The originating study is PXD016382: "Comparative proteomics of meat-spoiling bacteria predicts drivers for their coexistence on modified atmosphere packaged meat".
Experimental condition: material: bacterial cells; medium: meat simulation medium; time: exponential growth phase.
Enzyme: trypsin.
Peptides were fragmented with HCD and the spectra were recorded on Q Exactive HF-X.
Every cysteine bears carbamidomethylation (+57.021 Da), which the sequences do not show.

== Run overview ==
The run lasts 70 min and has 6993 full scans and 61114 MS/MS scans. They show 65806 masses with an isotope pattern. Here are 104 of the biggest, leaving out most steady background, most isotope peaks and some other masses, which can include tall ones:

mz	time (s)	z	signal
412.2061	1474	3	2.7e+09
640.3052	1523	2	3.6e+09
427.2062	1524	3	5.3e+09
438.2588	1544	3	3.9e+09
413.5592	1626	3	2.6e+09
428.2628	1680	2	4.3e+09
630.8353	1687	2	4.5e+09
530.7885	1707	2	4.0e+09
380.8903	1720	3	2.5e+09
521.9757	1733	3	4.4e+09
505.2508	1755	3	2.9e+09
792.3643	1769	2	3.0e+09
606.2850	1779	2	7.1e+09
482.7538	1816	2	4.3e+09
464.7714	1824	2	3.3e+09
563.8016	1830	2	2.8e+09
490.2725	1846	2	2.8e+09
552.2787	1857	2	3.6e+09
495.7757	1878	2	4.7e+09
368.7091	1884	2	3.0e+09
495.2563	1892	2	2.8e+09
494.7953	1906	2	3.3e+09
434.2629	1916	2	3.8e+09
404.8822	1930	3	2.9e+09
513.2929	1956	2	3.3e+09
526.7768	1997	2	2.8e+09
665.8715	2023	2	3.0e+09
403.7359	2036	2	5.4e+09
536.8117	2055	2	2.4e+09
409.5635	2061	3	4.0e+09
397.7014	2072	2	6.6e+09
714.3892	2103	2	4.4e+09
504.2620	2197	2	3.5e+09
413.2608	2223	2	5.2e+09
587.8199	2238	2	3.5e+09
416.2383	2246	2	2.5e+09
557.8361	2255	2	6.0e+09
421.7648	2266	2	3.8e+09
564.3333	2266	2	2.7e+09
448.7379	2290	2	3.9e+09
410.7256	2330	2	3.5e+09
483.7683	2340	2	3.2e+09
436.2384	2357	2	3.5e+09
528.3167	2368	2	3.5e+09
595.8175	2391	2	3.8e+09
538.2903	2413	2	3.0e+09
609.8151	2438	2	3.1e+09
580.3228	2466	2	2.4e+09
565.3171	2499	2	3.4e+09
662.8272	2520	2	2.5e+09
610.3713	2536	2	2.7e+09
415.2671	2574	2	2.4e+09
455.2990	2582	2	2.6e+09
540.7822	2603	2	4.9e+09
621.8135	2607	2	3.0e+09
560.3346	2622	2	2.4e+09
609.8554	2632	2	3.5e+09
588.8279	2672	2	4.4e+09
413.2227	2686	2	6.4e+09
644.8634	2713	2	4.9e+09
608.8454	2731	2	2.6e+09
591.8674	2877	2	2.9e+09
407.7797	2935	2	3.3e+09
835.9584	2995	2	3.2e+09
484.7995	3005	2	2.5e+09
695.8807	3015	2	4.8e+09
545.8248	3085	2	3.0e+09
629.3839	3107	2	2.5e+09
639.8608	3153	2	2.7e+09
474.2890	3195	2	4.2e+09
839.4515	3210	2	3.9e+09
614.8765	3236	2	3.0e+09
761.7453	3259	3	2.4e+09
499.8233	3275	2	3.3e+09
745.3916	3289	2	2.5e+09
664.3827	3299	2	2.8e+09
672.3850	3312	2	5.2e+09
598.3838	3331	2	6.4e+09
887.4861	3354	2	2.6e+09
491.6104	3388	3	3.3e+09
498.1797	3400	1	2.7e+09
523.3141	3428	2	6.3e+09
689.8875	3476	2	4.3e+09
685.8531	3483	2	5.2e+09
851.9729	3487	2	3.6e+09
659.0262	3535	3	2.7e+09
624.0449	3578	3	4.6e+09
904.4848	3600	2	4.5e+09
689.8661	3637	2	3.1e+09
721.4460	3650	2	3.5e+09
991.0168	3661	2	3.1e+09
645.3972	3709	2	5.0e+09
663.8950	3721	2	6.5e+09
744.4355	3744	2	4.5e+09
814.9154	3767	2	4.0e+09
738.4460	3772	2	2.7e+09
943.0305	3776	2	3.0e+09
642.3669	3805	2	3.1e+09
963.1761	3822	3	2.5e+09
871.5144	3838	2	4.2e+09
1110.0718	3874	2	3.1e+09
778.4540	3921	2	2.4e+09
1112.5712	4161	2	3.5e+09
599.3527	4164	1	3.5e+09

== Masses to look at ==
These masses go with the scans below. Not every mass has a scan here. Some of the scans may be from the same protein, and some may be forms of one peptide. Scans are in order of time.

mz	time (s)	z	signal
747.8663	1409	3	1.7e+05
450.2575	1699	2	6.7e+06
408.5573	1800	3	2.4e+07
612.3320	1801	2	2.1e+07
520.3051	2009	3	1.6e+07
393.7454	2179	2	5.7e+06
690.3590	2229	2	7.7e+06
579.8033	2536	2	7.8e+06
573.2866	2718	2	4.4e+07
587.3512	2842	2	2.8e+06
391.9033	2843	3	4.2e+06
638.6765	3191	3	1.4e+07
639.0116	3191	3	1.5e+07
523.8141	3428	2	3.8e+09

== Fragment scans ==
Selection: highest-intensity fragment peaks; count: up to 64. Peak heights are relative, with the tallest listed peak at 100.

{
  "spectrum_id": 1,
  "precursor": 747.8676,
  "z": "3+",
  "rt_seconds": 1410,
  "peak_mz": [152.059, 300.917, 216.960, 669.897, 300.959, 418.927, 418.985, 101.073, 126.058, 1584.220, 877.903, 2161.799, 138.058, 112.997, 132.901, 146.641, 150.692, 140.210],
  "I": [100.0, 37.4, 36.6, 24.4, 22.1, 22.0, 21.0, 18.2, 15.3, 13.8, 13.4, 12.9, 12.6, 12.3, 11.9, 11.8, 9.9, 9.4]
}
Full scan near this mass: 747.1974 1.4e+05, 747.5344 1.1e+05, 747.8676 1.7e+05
Top hit: no reliable match

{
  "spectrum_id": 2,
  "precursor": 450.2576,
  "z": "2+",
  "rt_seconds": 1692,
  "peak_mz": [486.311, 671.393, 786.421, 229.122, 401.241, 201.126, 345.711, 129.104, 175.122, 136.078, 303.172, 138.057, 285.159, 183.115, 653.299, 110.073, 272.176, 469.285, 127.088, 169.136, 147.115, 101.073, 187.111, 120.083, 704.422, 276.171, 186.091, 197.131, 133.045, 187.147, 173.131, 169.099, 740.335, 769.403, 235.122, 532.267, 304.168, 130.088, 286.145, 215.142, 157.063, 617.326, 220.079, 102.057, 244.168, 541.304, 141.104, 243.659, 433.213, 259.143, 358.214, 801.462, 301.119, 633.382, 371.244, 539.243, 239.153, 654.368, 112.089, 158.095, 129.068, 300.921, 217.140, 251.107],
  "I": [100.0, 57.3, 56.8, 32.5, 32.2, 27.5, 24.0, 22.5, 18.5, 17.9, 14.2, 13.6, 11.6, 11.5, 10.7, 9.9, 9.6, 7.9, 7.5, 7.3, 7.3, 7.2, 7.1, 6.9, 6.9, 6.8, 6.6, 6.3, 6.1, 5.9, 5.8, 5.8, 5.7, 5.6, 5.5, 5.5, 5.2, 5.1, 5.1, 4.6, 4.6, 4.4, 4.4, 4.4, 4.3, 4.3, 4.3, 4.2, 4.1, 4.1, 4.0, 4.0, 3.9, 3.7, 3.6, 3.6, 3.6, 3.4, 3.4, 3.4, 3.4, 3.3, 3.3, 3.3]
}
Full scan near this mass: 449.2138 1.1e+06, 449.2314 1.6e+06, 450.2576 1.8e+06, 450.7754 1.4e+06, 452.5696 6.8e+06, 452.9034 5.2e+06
Top hit: IDGQPITR (0.99)
From: Sugar ABC transporter ATP-binding protein (CKN69_07085, A0A7Z8G4X4)
Peak identities:
175.122  y1
276.171  y2
486.311  y4
243.659  y4++
671.393  y6
786.421  y7
229.122  b2
286.145  b3
158.095  y1-NH3
259.143  y2-NH3
371.244  y3-H2O
469.285  y4-NH3
654.368  y6-NH3
201.126  a2
186.091  int(GQ)
187.147  int(IT-CO)
197.131  int(IT-H2O)
215.142  int(IT)
301.119  int(DGQ)
101.073  immonium Q
112.089  immonium R-NH3

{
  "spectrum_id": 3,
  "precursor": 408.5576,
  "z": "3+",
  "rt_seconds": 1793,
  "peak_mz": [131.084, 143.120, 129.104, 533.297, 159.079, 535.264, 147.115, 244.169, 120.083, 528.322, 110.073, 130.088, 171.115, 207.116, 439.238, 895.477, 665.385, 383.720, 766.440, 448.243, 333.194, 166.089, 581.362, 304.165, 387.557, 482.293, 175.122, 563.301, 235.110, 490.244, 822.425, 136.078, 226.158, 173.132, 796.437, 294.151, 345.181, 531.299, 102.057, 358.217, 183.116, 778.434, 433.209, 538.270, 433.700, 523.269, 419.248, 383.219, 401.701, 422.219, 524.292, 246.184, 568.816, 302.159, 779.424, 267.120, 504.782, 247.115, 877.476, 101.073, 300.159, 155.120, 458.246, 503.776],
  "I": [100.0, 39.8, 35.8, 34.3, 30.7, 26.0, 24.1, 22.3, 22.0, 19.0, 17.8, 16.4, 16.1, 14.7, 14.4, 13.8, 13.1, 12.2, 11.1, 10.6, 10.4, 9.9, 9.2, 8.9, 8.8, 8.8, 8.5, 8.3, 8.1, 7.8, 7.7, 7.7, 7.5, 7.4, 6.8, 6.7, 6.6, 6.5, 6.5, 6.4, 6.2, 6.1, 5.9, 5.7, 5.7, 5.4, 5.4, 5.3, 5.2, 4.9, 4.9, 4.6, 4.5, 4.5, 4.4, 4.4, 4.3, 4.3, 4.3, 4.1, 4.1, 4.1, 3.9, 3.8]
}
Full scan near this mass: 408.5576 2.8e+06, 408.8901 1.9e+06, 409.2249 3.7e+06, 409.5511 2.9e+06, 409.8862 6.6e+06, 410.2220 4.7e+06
Top hit: SAGIETHGLNPK (0.99)
From: Arsenate reductase (Thioredoxin) (arsC, A0A7Z8G5R9)
Peak identities:
147.115  y1
244.169  y2
358.217  y3
528.322  y5
665.385  y6
333.194  y6++
766.440  y7
383.720  y7++
895.477  y8
448.243  y8++
504.782  y9++
533.297  y10++
568.816  y11++
159.079  b2
129.104  y1-H2O
130.088  y1-NH3
226.158  y2-H2O
439.238  y8-H2O++
524.292  y10-H2O++
131.084  a2
143.120  int(GI-CO)
171.115  int(GI)
300.159  int(GIE)
422.219  int(HGLN)
102.057  immonium E
110.073  immonium H

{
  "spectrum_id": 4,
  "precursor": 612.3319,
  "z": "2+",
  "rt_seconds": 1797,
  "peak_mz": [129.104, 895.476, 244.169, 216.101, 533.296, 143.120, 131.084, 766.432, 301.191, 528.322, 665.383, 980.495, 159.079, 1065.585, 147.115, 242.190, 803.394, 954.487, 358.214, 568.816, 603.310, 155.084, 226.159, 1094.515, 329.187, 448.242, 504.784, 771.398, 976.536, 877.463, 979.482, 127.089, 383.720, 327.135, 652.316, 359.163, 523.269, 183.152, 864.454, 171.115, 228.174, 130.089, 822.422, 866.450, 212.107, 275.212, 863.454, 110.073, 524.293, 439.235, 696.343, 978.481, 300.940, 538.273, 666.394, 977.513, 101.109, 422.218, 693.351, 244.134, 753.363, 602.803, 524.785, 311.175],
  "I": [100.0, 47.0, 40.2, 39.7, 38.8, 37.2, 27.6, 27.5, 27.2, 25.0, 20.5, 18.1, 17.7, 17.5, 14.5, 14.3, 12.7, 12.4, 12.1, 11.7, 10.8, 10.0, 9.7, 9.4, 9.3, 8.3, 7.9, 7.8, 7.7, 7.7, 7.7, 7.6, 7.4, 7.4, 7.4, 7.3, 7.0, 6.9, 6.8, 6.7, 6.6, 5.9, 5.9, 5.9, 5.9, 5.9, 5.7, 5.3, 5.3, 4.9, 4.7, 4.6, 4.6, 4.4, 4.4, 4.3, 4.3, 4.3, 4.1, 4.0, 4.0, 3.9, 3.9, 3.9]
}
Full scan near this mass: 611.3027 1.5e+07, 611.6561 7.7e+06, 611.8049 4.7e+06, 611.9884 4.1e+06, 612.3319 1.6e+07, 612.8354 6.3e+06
Same neutral mass as scan 3, at another charge and at about the same time. Recurring here: that scan's y6, y7, y7++, y8, y8++, y9++, y10++ and y11++.
Top hit: SAGIETHGLNPK (0.99)
From: Arsenate reductase (Thioredoxin) (arsC, A0A7Z8G5R9)
Peak identities:
147.115  y1
244.169  y2
358.214  y3
528.322  y5
665.383  y6
766.432  y7
383.720  y7++
895.476  y8
448.242  y8++
504.784  y9++
1065.585  y10
533.296  y10++
568.816  y11++
159.079  b2
216.101  b3
329.187  b4
696.343  b7
753.363  b8
866.450  b9
980.495  b10
129.104  y1-H2O
130.089  y1-NH3
226.159  y2-H2O
877.463  y8-H2O
439.235  y8-H2O++
524.293  y10-H2O++
524.785  y10-NH3++
311.175  b4-H2O
131.084  a2
301.191  a4
143.120  int(GI-CO)
171.115  int(GI)
212.107  int(NP)
422.218  int(HGLN)
101.109  immonium K
110.073  immonium H

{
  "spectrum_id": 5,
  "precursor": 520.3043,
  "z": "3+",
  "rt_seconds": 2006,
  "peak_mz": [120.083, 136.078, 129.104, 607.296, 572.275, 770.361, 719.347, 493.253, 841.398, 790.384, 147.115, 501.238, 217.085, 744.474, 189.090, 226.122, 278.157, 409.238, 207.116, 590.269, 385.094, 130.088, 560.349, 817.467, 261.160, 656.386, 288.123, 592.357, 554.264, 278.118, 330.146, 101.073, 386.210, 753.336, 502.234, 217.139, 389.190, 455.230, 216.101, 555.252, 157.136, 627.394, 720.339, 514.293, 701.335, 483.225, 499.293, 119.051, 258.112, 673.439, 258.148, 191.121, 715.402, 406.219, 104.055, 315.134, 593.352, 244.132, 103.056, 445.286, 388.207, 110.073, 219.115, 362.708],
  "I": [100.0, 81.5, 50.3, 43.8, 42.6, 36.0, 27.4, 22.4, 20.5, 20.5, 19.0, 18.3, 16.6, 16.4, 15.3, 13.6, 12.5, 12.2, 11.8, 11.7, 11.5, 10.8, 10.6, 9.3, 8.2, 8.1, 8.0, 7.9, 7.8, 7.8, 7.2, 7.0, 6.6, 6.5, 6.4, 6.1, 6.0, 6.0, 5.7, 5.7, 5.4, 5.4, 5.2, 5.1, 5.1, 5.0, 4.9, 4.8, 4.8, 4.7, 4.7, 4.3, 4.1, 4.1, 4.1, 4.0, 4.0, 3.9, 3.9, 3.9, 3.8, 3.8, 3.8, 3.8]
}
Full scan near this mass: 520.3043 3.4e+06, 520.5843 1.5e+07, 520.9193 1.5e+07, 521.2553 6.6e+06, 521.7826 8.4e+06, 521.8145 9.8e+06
Top hit: no confident match

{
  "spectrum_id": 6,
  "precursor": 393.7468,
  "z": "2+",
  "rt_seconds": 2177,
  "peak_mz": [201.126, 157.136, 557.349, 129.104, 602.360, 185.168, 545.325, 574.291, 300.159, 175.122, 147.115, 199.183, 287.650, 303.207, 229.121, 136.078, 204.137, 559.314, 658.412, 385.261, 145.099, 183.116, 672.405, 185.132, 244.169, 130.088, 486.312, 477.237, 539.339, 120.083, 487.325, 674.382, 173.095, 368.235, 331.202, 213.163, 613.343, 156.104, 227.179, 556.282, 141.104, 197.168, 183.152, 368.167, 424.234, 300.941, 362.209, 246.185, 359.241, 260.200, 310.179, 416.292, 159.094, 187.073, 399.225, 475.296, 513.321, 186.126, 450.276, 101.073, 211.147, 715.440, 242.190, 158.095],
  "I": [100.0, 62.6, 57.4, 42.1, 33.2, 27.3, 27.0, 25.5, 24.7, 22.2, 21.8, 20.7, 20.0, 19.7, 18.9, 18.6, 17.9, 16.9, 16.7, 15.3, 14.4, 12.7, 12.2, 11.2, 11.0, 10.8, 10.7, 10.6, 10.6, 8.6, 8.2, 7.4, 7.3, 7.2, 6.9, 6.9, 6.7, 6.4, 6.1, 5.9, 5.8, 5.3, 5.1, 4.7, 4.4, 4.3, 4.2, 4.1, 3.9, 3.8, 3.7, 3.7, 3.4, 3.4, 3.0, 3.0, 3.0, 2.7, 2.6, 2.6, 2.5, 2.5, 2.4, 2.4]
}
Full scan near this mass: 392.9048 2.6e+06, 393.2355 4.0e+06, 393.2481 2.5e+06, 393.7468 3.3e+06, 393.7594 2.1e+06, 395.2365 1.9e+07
Top hit: AIDAIVGK (0.99)
From: Sugar ABC transporter ATP-binding protein (CKN69_07085, A0A7Z8G4X4)
Peak identities:
147.115  y1
204.137  y2
303.207  y3
416.292  y4
244.169  y5++
602.360  y6
715.440  y7
185.132  b2
300.159  b3
129.104  y1-H2O
130.088  y1-NH3
186.126  y2-H2O
157.136  a2

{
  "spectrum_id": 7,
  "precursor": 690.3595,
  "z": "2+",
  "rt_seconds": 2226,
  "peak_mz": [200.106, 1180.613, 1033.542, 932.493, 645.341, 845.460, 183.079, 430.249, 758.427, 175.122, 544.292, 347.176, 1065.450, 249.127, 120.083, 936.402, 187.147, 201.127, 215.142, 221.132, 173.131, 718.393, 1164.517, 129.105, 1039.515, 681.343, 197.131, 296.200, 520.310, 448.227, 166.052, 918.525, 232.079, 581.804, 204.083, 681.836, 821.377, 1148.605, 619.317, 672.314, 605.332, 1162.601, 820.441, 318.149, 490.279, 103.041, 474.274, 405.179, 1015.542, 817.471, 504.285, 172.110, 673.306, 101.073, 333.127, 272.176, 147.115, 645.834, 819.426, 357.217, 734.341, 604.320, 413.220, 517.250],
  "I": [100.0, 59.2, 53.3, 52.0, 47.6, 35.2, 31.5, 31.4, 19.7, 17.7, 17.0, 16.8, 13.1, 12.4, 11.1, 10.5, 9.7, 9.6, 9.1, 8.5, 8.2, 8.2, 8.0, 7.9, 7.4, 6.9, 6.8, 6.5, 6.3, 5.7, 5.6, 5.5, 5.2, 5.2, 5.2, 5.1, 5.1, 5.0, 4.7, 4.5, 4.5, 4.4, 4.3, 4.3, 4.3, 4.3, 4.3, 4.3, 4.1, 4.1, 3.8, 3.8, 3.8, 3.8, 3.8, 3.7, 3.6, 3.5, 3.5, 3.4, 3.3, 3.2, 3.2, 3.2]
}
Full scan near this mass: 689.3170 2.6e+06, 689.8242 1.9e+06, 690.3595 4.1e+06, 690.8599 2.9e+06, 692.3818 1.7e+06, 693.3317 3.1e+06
Top hit: AQFTSSITNPSAR (0.99)
From: Sugar ABC transporter ATP-binding protein (CKN69_07085, A0A7Z8G4X4)
Peak identities:
175.122  y1
430.249  y4
544.292  y5
645.341  y6
758.427  y7
845.460  y8
932.493  y9
1033.542  y10
1180.613  y11
200.106  b2
347.176  b3
448.227  b4
413.220  y4-NH3
1162.601  y11-H2O
581.804  y11-H2O++
645.834  y12-H2O++
183.079  b2-NH3
517.250  b5-H2O
172.110  a2
173.131  int(SI-CO)
187.147  int(IT-CO)
197.131  int(IT-H2O)
201.127  int(SI)
215.142  int(IT)
221.132  int(FT-CO)
249.127  int(FT)
101.073  immonium Q
120.083  immonium F

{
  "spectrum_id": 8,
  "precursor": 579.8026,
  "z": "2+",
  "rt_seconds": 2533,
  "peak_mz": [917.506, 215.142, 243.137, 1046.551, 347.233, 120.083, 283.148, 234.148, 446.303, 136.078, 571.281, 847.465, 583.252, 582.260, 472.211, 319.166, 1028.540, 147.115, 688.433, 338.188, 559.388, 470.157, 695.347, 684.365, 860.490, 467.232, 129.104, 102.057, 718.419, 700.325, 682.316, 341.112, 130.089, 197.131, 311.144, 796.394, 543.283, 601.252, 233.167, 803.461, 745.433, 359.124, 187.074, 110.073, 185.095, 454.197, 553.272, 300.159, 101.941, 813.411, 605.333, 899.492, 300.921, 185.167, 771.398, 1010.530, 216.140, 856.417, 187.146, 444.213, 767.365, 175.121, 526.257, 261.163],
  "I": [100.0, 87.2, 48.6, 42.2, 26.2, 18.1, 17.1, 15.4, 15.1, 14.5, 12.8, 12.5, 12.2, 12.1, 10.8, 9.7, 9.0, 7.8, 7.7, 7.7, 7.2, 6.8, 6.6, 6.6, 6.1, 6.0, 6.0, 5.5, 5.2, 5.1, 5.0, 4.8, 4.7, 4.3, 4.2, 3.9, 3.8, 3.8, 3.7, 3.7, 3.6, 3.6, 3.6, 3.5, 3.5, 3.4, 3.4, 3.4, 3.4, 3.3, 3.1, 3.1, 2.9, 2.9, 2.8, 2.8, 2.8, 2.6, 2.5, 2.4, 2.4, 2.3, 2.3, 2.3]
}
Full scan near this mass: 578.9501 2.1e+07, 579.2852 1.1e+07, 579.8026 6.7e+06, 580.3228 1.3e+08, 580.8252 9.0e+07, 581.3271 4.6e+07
Top hit: FYELNSGSIK at M+1 (0.85)
From: Sugar ABC transporter ATP-binding protein (CKN69_07085, A0A7Z8G4X4)
Peak identities:
147.115  y1
347.233  y3
605.333  y6
718.419  y7
847.465  y8
1010.530  y9
311.144  b2
553.272  b4
129.104  y1-H2O
130.089  y1-NH3
283.148  a2
102.057  immonium E
120.083  immonium F
136.078  immonium Y

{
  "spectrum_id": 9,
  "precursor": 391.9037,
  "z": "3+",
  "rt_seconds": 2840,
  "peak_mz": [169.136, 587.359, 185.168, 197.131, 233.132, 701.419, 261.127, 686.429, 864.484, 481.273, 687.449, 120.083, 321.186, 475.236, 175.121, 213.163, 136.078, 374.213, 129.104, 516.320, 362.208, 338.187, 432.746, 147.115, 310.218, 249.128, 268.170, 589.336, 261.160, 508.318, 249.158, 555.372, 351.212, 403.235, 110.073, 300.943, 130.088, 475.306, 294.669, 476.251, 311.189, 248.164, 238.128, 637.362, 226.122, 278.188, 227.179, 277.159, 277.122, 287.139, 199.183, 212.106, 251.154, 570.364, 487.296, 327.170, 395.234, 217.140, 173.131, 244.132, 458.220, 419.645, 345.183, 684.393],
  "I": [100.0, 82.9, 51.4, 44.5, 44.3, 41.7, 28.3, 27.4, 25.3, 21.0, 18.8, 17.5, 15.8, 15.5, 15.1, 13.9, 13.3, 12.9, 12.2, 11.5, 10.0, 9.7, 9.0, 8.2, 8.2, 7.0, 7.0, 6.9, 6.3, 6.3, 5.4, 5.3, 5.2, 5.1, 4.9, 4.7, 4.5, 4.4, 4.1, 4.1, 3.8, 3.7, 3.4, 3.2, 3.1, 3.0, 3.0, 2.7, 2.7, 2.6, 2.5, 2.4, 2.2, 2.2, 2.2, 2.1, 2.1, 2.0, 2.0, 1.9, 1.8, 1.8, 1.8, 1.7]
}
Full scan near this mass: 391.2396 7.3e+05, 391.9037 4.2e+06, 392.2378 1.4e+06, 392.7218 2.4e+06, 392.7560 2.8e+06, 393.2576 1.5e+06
Top hit: VLPYLLHYR (0.99)
From: Sugar ABC transporter ATP-binding protein (CKN69_07085, A0A7Z8G4X4)
Peak identities:
175.121  y1
338.187  y2
238.128  y3++
294.669  y4++
701.419  y5
351.212  y5++
864.484  y6
432.746  y6++
481.273  y7++
321.186  y7+++
213.163  b2
310.218  b3
458.220  y3-NH3
684.393  y5-NH3
185.168  a2
374.213  int(LPY)
487.296  int(LPYL)
110.073  immonium H
136.078  immonium Y

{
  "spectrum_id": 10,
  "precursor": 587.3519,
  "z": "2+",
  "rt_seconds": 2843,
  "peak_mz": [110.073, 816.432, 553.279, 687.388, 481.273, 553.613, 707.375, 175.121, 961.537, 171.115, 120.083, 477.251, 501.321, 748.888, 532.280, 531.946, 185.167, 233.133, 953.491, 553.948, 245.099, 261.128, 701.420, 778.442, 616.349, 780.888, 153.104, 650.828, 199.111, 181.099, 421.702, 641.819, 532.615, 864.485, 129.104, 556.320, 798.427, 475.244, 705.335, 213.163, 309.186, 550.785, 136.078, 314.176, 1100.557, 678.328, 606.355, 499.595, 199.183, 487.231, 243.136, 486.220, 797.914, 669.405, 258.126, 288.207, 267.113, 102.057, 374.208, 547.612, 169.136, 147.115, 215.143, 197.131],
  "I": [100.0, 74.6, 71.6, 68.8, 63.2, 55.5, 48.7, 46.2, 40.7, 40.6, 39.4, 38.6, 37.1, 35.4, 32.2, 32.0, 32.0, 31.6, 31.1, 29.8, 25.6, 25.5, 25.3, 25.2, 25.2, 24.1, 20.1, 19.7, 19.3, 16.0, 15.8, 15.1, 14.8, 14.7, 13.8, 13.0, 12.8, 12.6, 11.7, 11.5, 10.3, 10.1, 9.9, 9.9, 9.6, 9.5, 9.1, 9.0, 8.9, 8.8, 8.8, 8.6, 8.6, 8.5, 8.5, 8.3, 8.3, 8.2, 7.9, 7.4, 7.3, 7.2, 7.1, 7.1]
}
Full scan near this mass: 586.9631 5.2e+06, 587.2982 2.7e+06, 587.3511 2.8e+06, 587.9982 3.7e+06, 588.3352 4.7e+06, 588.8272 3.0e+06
The same neutral mass as scan 9, in a different charge state and at about the same time. The peaks in common include scan 9's b2, y1, y5, y6 and y7++.
Top hit: VLPYLLHYR (0.98)
From: Sugar ABC transporter ATP-binding protein (CKN69_07085, A0A7Z8G4X4)
Peak identities:
175.121  y1
475.244  y3
701.420  y5
864.485  y6
961.537  y7
481.273  y7++
213.163  b2
185.167  a2
110.073  immonium H
136.078  immonium Y
Probable co-eluting peptide: TPM(ox)LEAFHEADNVLR, charge 3, m/z 586.96; its peaks: b2 199.111, y2 288.207, y4 501.321, y5 616.349, y6 687.388, y7 816.432, y8 953.491, y9 1100.557

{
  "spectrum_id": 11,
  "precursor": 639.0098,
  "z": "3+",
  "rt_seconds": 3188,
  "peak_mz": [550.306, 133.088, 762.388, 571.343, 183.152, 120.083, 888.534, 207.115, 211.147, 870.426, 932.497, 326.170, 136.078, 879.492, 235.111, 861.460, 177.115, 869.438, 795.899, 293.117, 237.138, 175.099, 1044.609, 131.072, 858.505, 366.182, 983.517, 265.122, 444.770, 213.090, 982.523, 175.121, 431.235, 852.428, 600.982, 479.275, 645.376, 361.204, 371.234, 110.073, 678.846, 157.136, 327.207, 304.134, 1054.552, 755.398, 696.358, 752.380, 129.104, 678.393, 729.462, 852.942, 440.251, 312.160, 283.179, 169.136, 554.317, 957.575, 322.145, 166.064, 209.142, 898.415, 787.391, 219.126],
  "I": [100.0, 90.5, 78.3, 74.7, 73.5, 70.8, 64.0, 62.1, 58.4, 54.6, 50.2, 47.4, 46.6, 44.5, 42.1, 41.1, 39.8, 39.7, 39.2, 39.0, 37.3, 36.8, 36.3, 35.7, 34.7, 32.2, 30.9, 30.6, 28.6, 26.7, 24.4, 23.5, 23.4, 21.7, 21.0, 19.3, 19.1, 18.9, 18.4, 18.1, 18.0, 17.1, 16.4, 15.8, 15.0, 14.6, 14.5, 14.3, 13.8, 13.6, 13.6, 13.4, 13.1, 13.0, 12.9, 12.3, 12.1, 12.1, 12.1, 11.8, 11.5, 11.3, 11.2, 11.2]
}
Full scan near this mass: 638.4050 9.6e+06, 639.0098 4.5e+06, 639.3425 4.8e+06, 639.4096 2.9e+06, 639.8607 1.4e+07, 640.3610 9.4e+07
Top hit: LPLSFFDNTPHGNVISR at M+1 (0.90)
From: Sugar ABC transporter ATP-binding protein (CKN69_07085, A0A7Z8G4X4)
Peak identities:
175.121  y1
645.376  y6
879.492  y8
440.251  y8++
678.846  y12++
752.380  y13++
795.899  y14++
600.982  y16+++
211.147  b2
787.391  y14-NH3++
183.152  a2
327.207  int(NVI)
110.073  immonium H
120.083  immonium F

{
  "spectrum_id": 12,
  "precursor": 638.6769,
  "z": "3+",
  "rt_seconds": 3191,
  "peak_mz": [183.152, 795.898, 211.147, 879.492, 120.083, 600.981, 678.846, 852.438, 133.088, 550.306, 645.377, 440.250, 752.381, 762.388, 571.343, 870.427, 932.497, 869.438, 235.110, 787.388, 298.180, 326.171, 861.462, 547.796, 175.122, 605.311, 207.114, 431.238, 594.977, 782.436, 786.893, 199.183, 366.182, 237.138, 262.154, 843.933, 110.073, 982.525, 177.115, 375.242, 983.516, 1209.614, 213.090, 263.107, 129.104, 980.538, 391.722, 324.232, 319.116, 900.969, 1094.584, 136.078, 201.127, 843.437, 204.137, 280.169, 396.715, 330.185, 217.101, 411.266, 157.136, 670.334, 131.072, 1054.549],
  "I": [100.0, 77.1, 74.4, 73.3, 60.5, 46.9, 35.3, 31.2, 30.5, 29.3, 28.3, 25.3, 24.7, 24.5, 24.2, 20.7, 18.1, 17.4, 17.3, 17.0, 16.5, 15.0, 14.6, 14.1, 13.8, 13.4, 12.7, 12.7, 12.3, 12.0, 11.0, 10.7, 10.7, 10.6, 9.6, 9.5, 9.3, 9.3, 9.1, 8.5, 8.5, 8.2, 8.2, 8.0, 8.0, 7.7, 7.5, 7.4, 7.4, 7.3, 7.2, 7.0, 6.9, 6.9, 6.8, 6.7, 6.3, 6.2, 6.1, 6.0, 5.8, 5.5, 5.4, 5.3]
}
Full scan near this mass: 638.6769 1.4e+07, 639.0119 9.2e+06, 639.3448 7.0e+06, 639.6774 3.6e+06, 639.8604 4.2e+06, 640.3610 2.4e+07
Top hit: LPLSFFDNTPHGNVISR (0.99)
From: Sugar ABC transporter ATP-binding protein (CKN69_07085, A0A7Z8G4X4)
Peak identities:
175.122  y1
262.154  y2
375.242  y3
645.377  y6
782.436  y7
391.722  y7++
879.492  y8
440.250  y8++
980.538  y9
1094.584  y10
547.796  y10++
1209.614  y11
605.311  y11++
678.846  y12++
752.381  y13++
795.898  y14++
852.438  y15++
900.969  y16++
600.981  y16+++
211.147  b2
324.232  b3
411.266  b4
670.334  y12-NH3++
786.893  y14-H2O++
787.388  y14-NH3++
843.437  y15-H2O++
843.933  y15-NH3++
183.152  a2
201.127  int(LS)
207.114  int(SF-CO)
217.101  int(SF-H2O)
235.110  int(SF)
263.107  int(FD)
280.169  int(PLS-H2O)
298.180  int(PLS)
110.073  immonium H
120.083  immonium F

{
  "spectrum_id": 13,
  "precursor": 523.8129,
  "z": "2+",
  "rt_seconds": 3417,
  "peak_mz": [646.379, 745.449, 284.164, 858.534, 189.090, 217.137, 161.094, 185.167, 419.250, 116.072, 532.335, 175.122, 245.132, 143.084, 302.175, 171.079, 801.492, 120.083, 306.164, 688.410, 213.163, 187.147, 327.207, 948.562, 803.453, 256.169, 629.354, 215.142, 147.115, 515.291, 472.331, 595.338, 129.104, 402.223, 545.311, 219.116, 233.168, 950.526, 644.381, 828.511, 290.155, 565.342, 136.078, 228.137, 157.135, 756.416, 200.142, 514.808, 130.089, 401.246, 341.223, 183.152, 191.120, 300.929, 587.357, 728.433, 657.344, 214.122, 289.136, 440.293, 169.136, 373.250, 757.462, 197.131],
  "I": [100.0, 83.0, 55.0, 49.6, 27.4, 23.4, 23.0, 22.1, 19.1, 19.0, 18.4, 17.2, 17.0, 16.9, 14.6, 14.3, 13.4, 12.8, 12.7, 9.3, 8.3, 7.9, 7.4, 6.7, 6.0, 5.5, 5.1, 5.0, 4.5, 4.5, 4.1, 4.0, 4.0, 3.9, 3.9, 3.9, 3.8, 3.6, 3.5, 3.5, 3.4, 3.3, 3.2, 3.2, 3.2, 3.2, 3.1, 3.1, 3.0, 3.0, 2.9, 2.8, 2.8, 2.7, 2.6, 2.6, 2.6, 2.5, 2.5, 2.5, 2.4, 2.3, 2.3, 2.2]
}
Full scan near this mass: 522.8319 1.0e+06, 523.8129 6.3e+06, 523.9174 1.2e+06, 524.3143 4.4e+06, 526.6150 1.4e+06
Top hit: STLVNLLMR (0.99)
From: Sugar ABC transporter ATP-binding protein (CKN69_07085, A0A7Z8G4X4)
Peak identities:
175.122  y1
306.164  y2
419.250  y3
532.335  y4
646.379  y5
745.449  y6
858.534  y7
189.090  b2
302.175  b3
401.246  b4
515.291  b5
289.136  y2-NH3
402.223  y3-NH3
629.354  y5-NH3
171.079  b2-H2O
284.164  b3-H2O
161.094  a2
373.250  a4
514.808  p-H2O++
185.167  int(LV-CO)
187.147  int(TL-CO)
197.131  int(TL-H2O)
200.142  int(NL-CO)
213.163  int(LV)
214.122  int(VN)
215.142  int(TL)
228.137  int(NL)
327.207  int(LVN)
341.223  int(NLL)
440.293  int(LVNL)
Probable co-eluting peptide: PFITDILAR, charge 2, m/z 523.31; its peaks: b2 245.132, y4 472.331, y5 587.357, y6 688.410, y7 801.492, y8 948.562

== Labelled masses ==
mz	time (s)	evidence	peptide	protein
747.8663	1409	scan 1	unassigned	-
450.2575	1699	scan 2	IDGQPITR	Sugar ABC transporter ATP-binding protein (A0A7Z8G4X4)
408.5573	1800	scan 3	SAGIETHGLNPK	arsC
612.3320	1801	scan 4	SAGIETHGLNPK	arsC
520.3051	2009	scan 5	unassigned	-
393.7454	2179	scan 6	AIDAIVGK	Sugar ABC transporter ATP-binding protein (A0A7Z8G4X4)
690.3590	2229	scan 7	AQFTSSITNPSAR	Sugar ABC transporter ATP-binding protein (A0A7Z8G4X4)
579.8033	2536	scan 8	FYELNSGSIK at M+1	Sugar ABC transporter ATP-binding protein (A0A7Z8G4X4)
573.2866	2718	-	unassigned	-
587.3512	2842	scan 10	VLPYLLHYR	Sugar ABC transporter ATP-binding protein (A0A7Z8G4X4)
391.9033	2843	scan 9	VLPYLLHYR	Sugar ABC transporter ATP-binding protein (A0A7Z8G4X4)
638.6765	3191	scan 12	LPLSFFDNTPHGNVISR	Sugar ABC transporter ATP-binding protein (A0A7Z8G4X4)
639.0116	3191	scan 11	LPLSFFDNTPHGNVISR at M+1	Sugar ABC transporter ATP-binding protein (A0A7Z8G4X4)
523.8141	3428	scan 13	STLVNLLMR	Sugar ABC transporter ATP-binding protein (A0A7Z8G4X4)

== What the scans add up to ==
- Scans 2, 6, 7, 8, 9, 10, 11, 12 and 13: 7 peptides of Sugar ABC transporter ATP-binding protein (CKN69_07085, A0A7Z8G4X4). These scans cover residues 13-21, 48-55, 110-126, 243-255 and 385-411 of its 583 residues.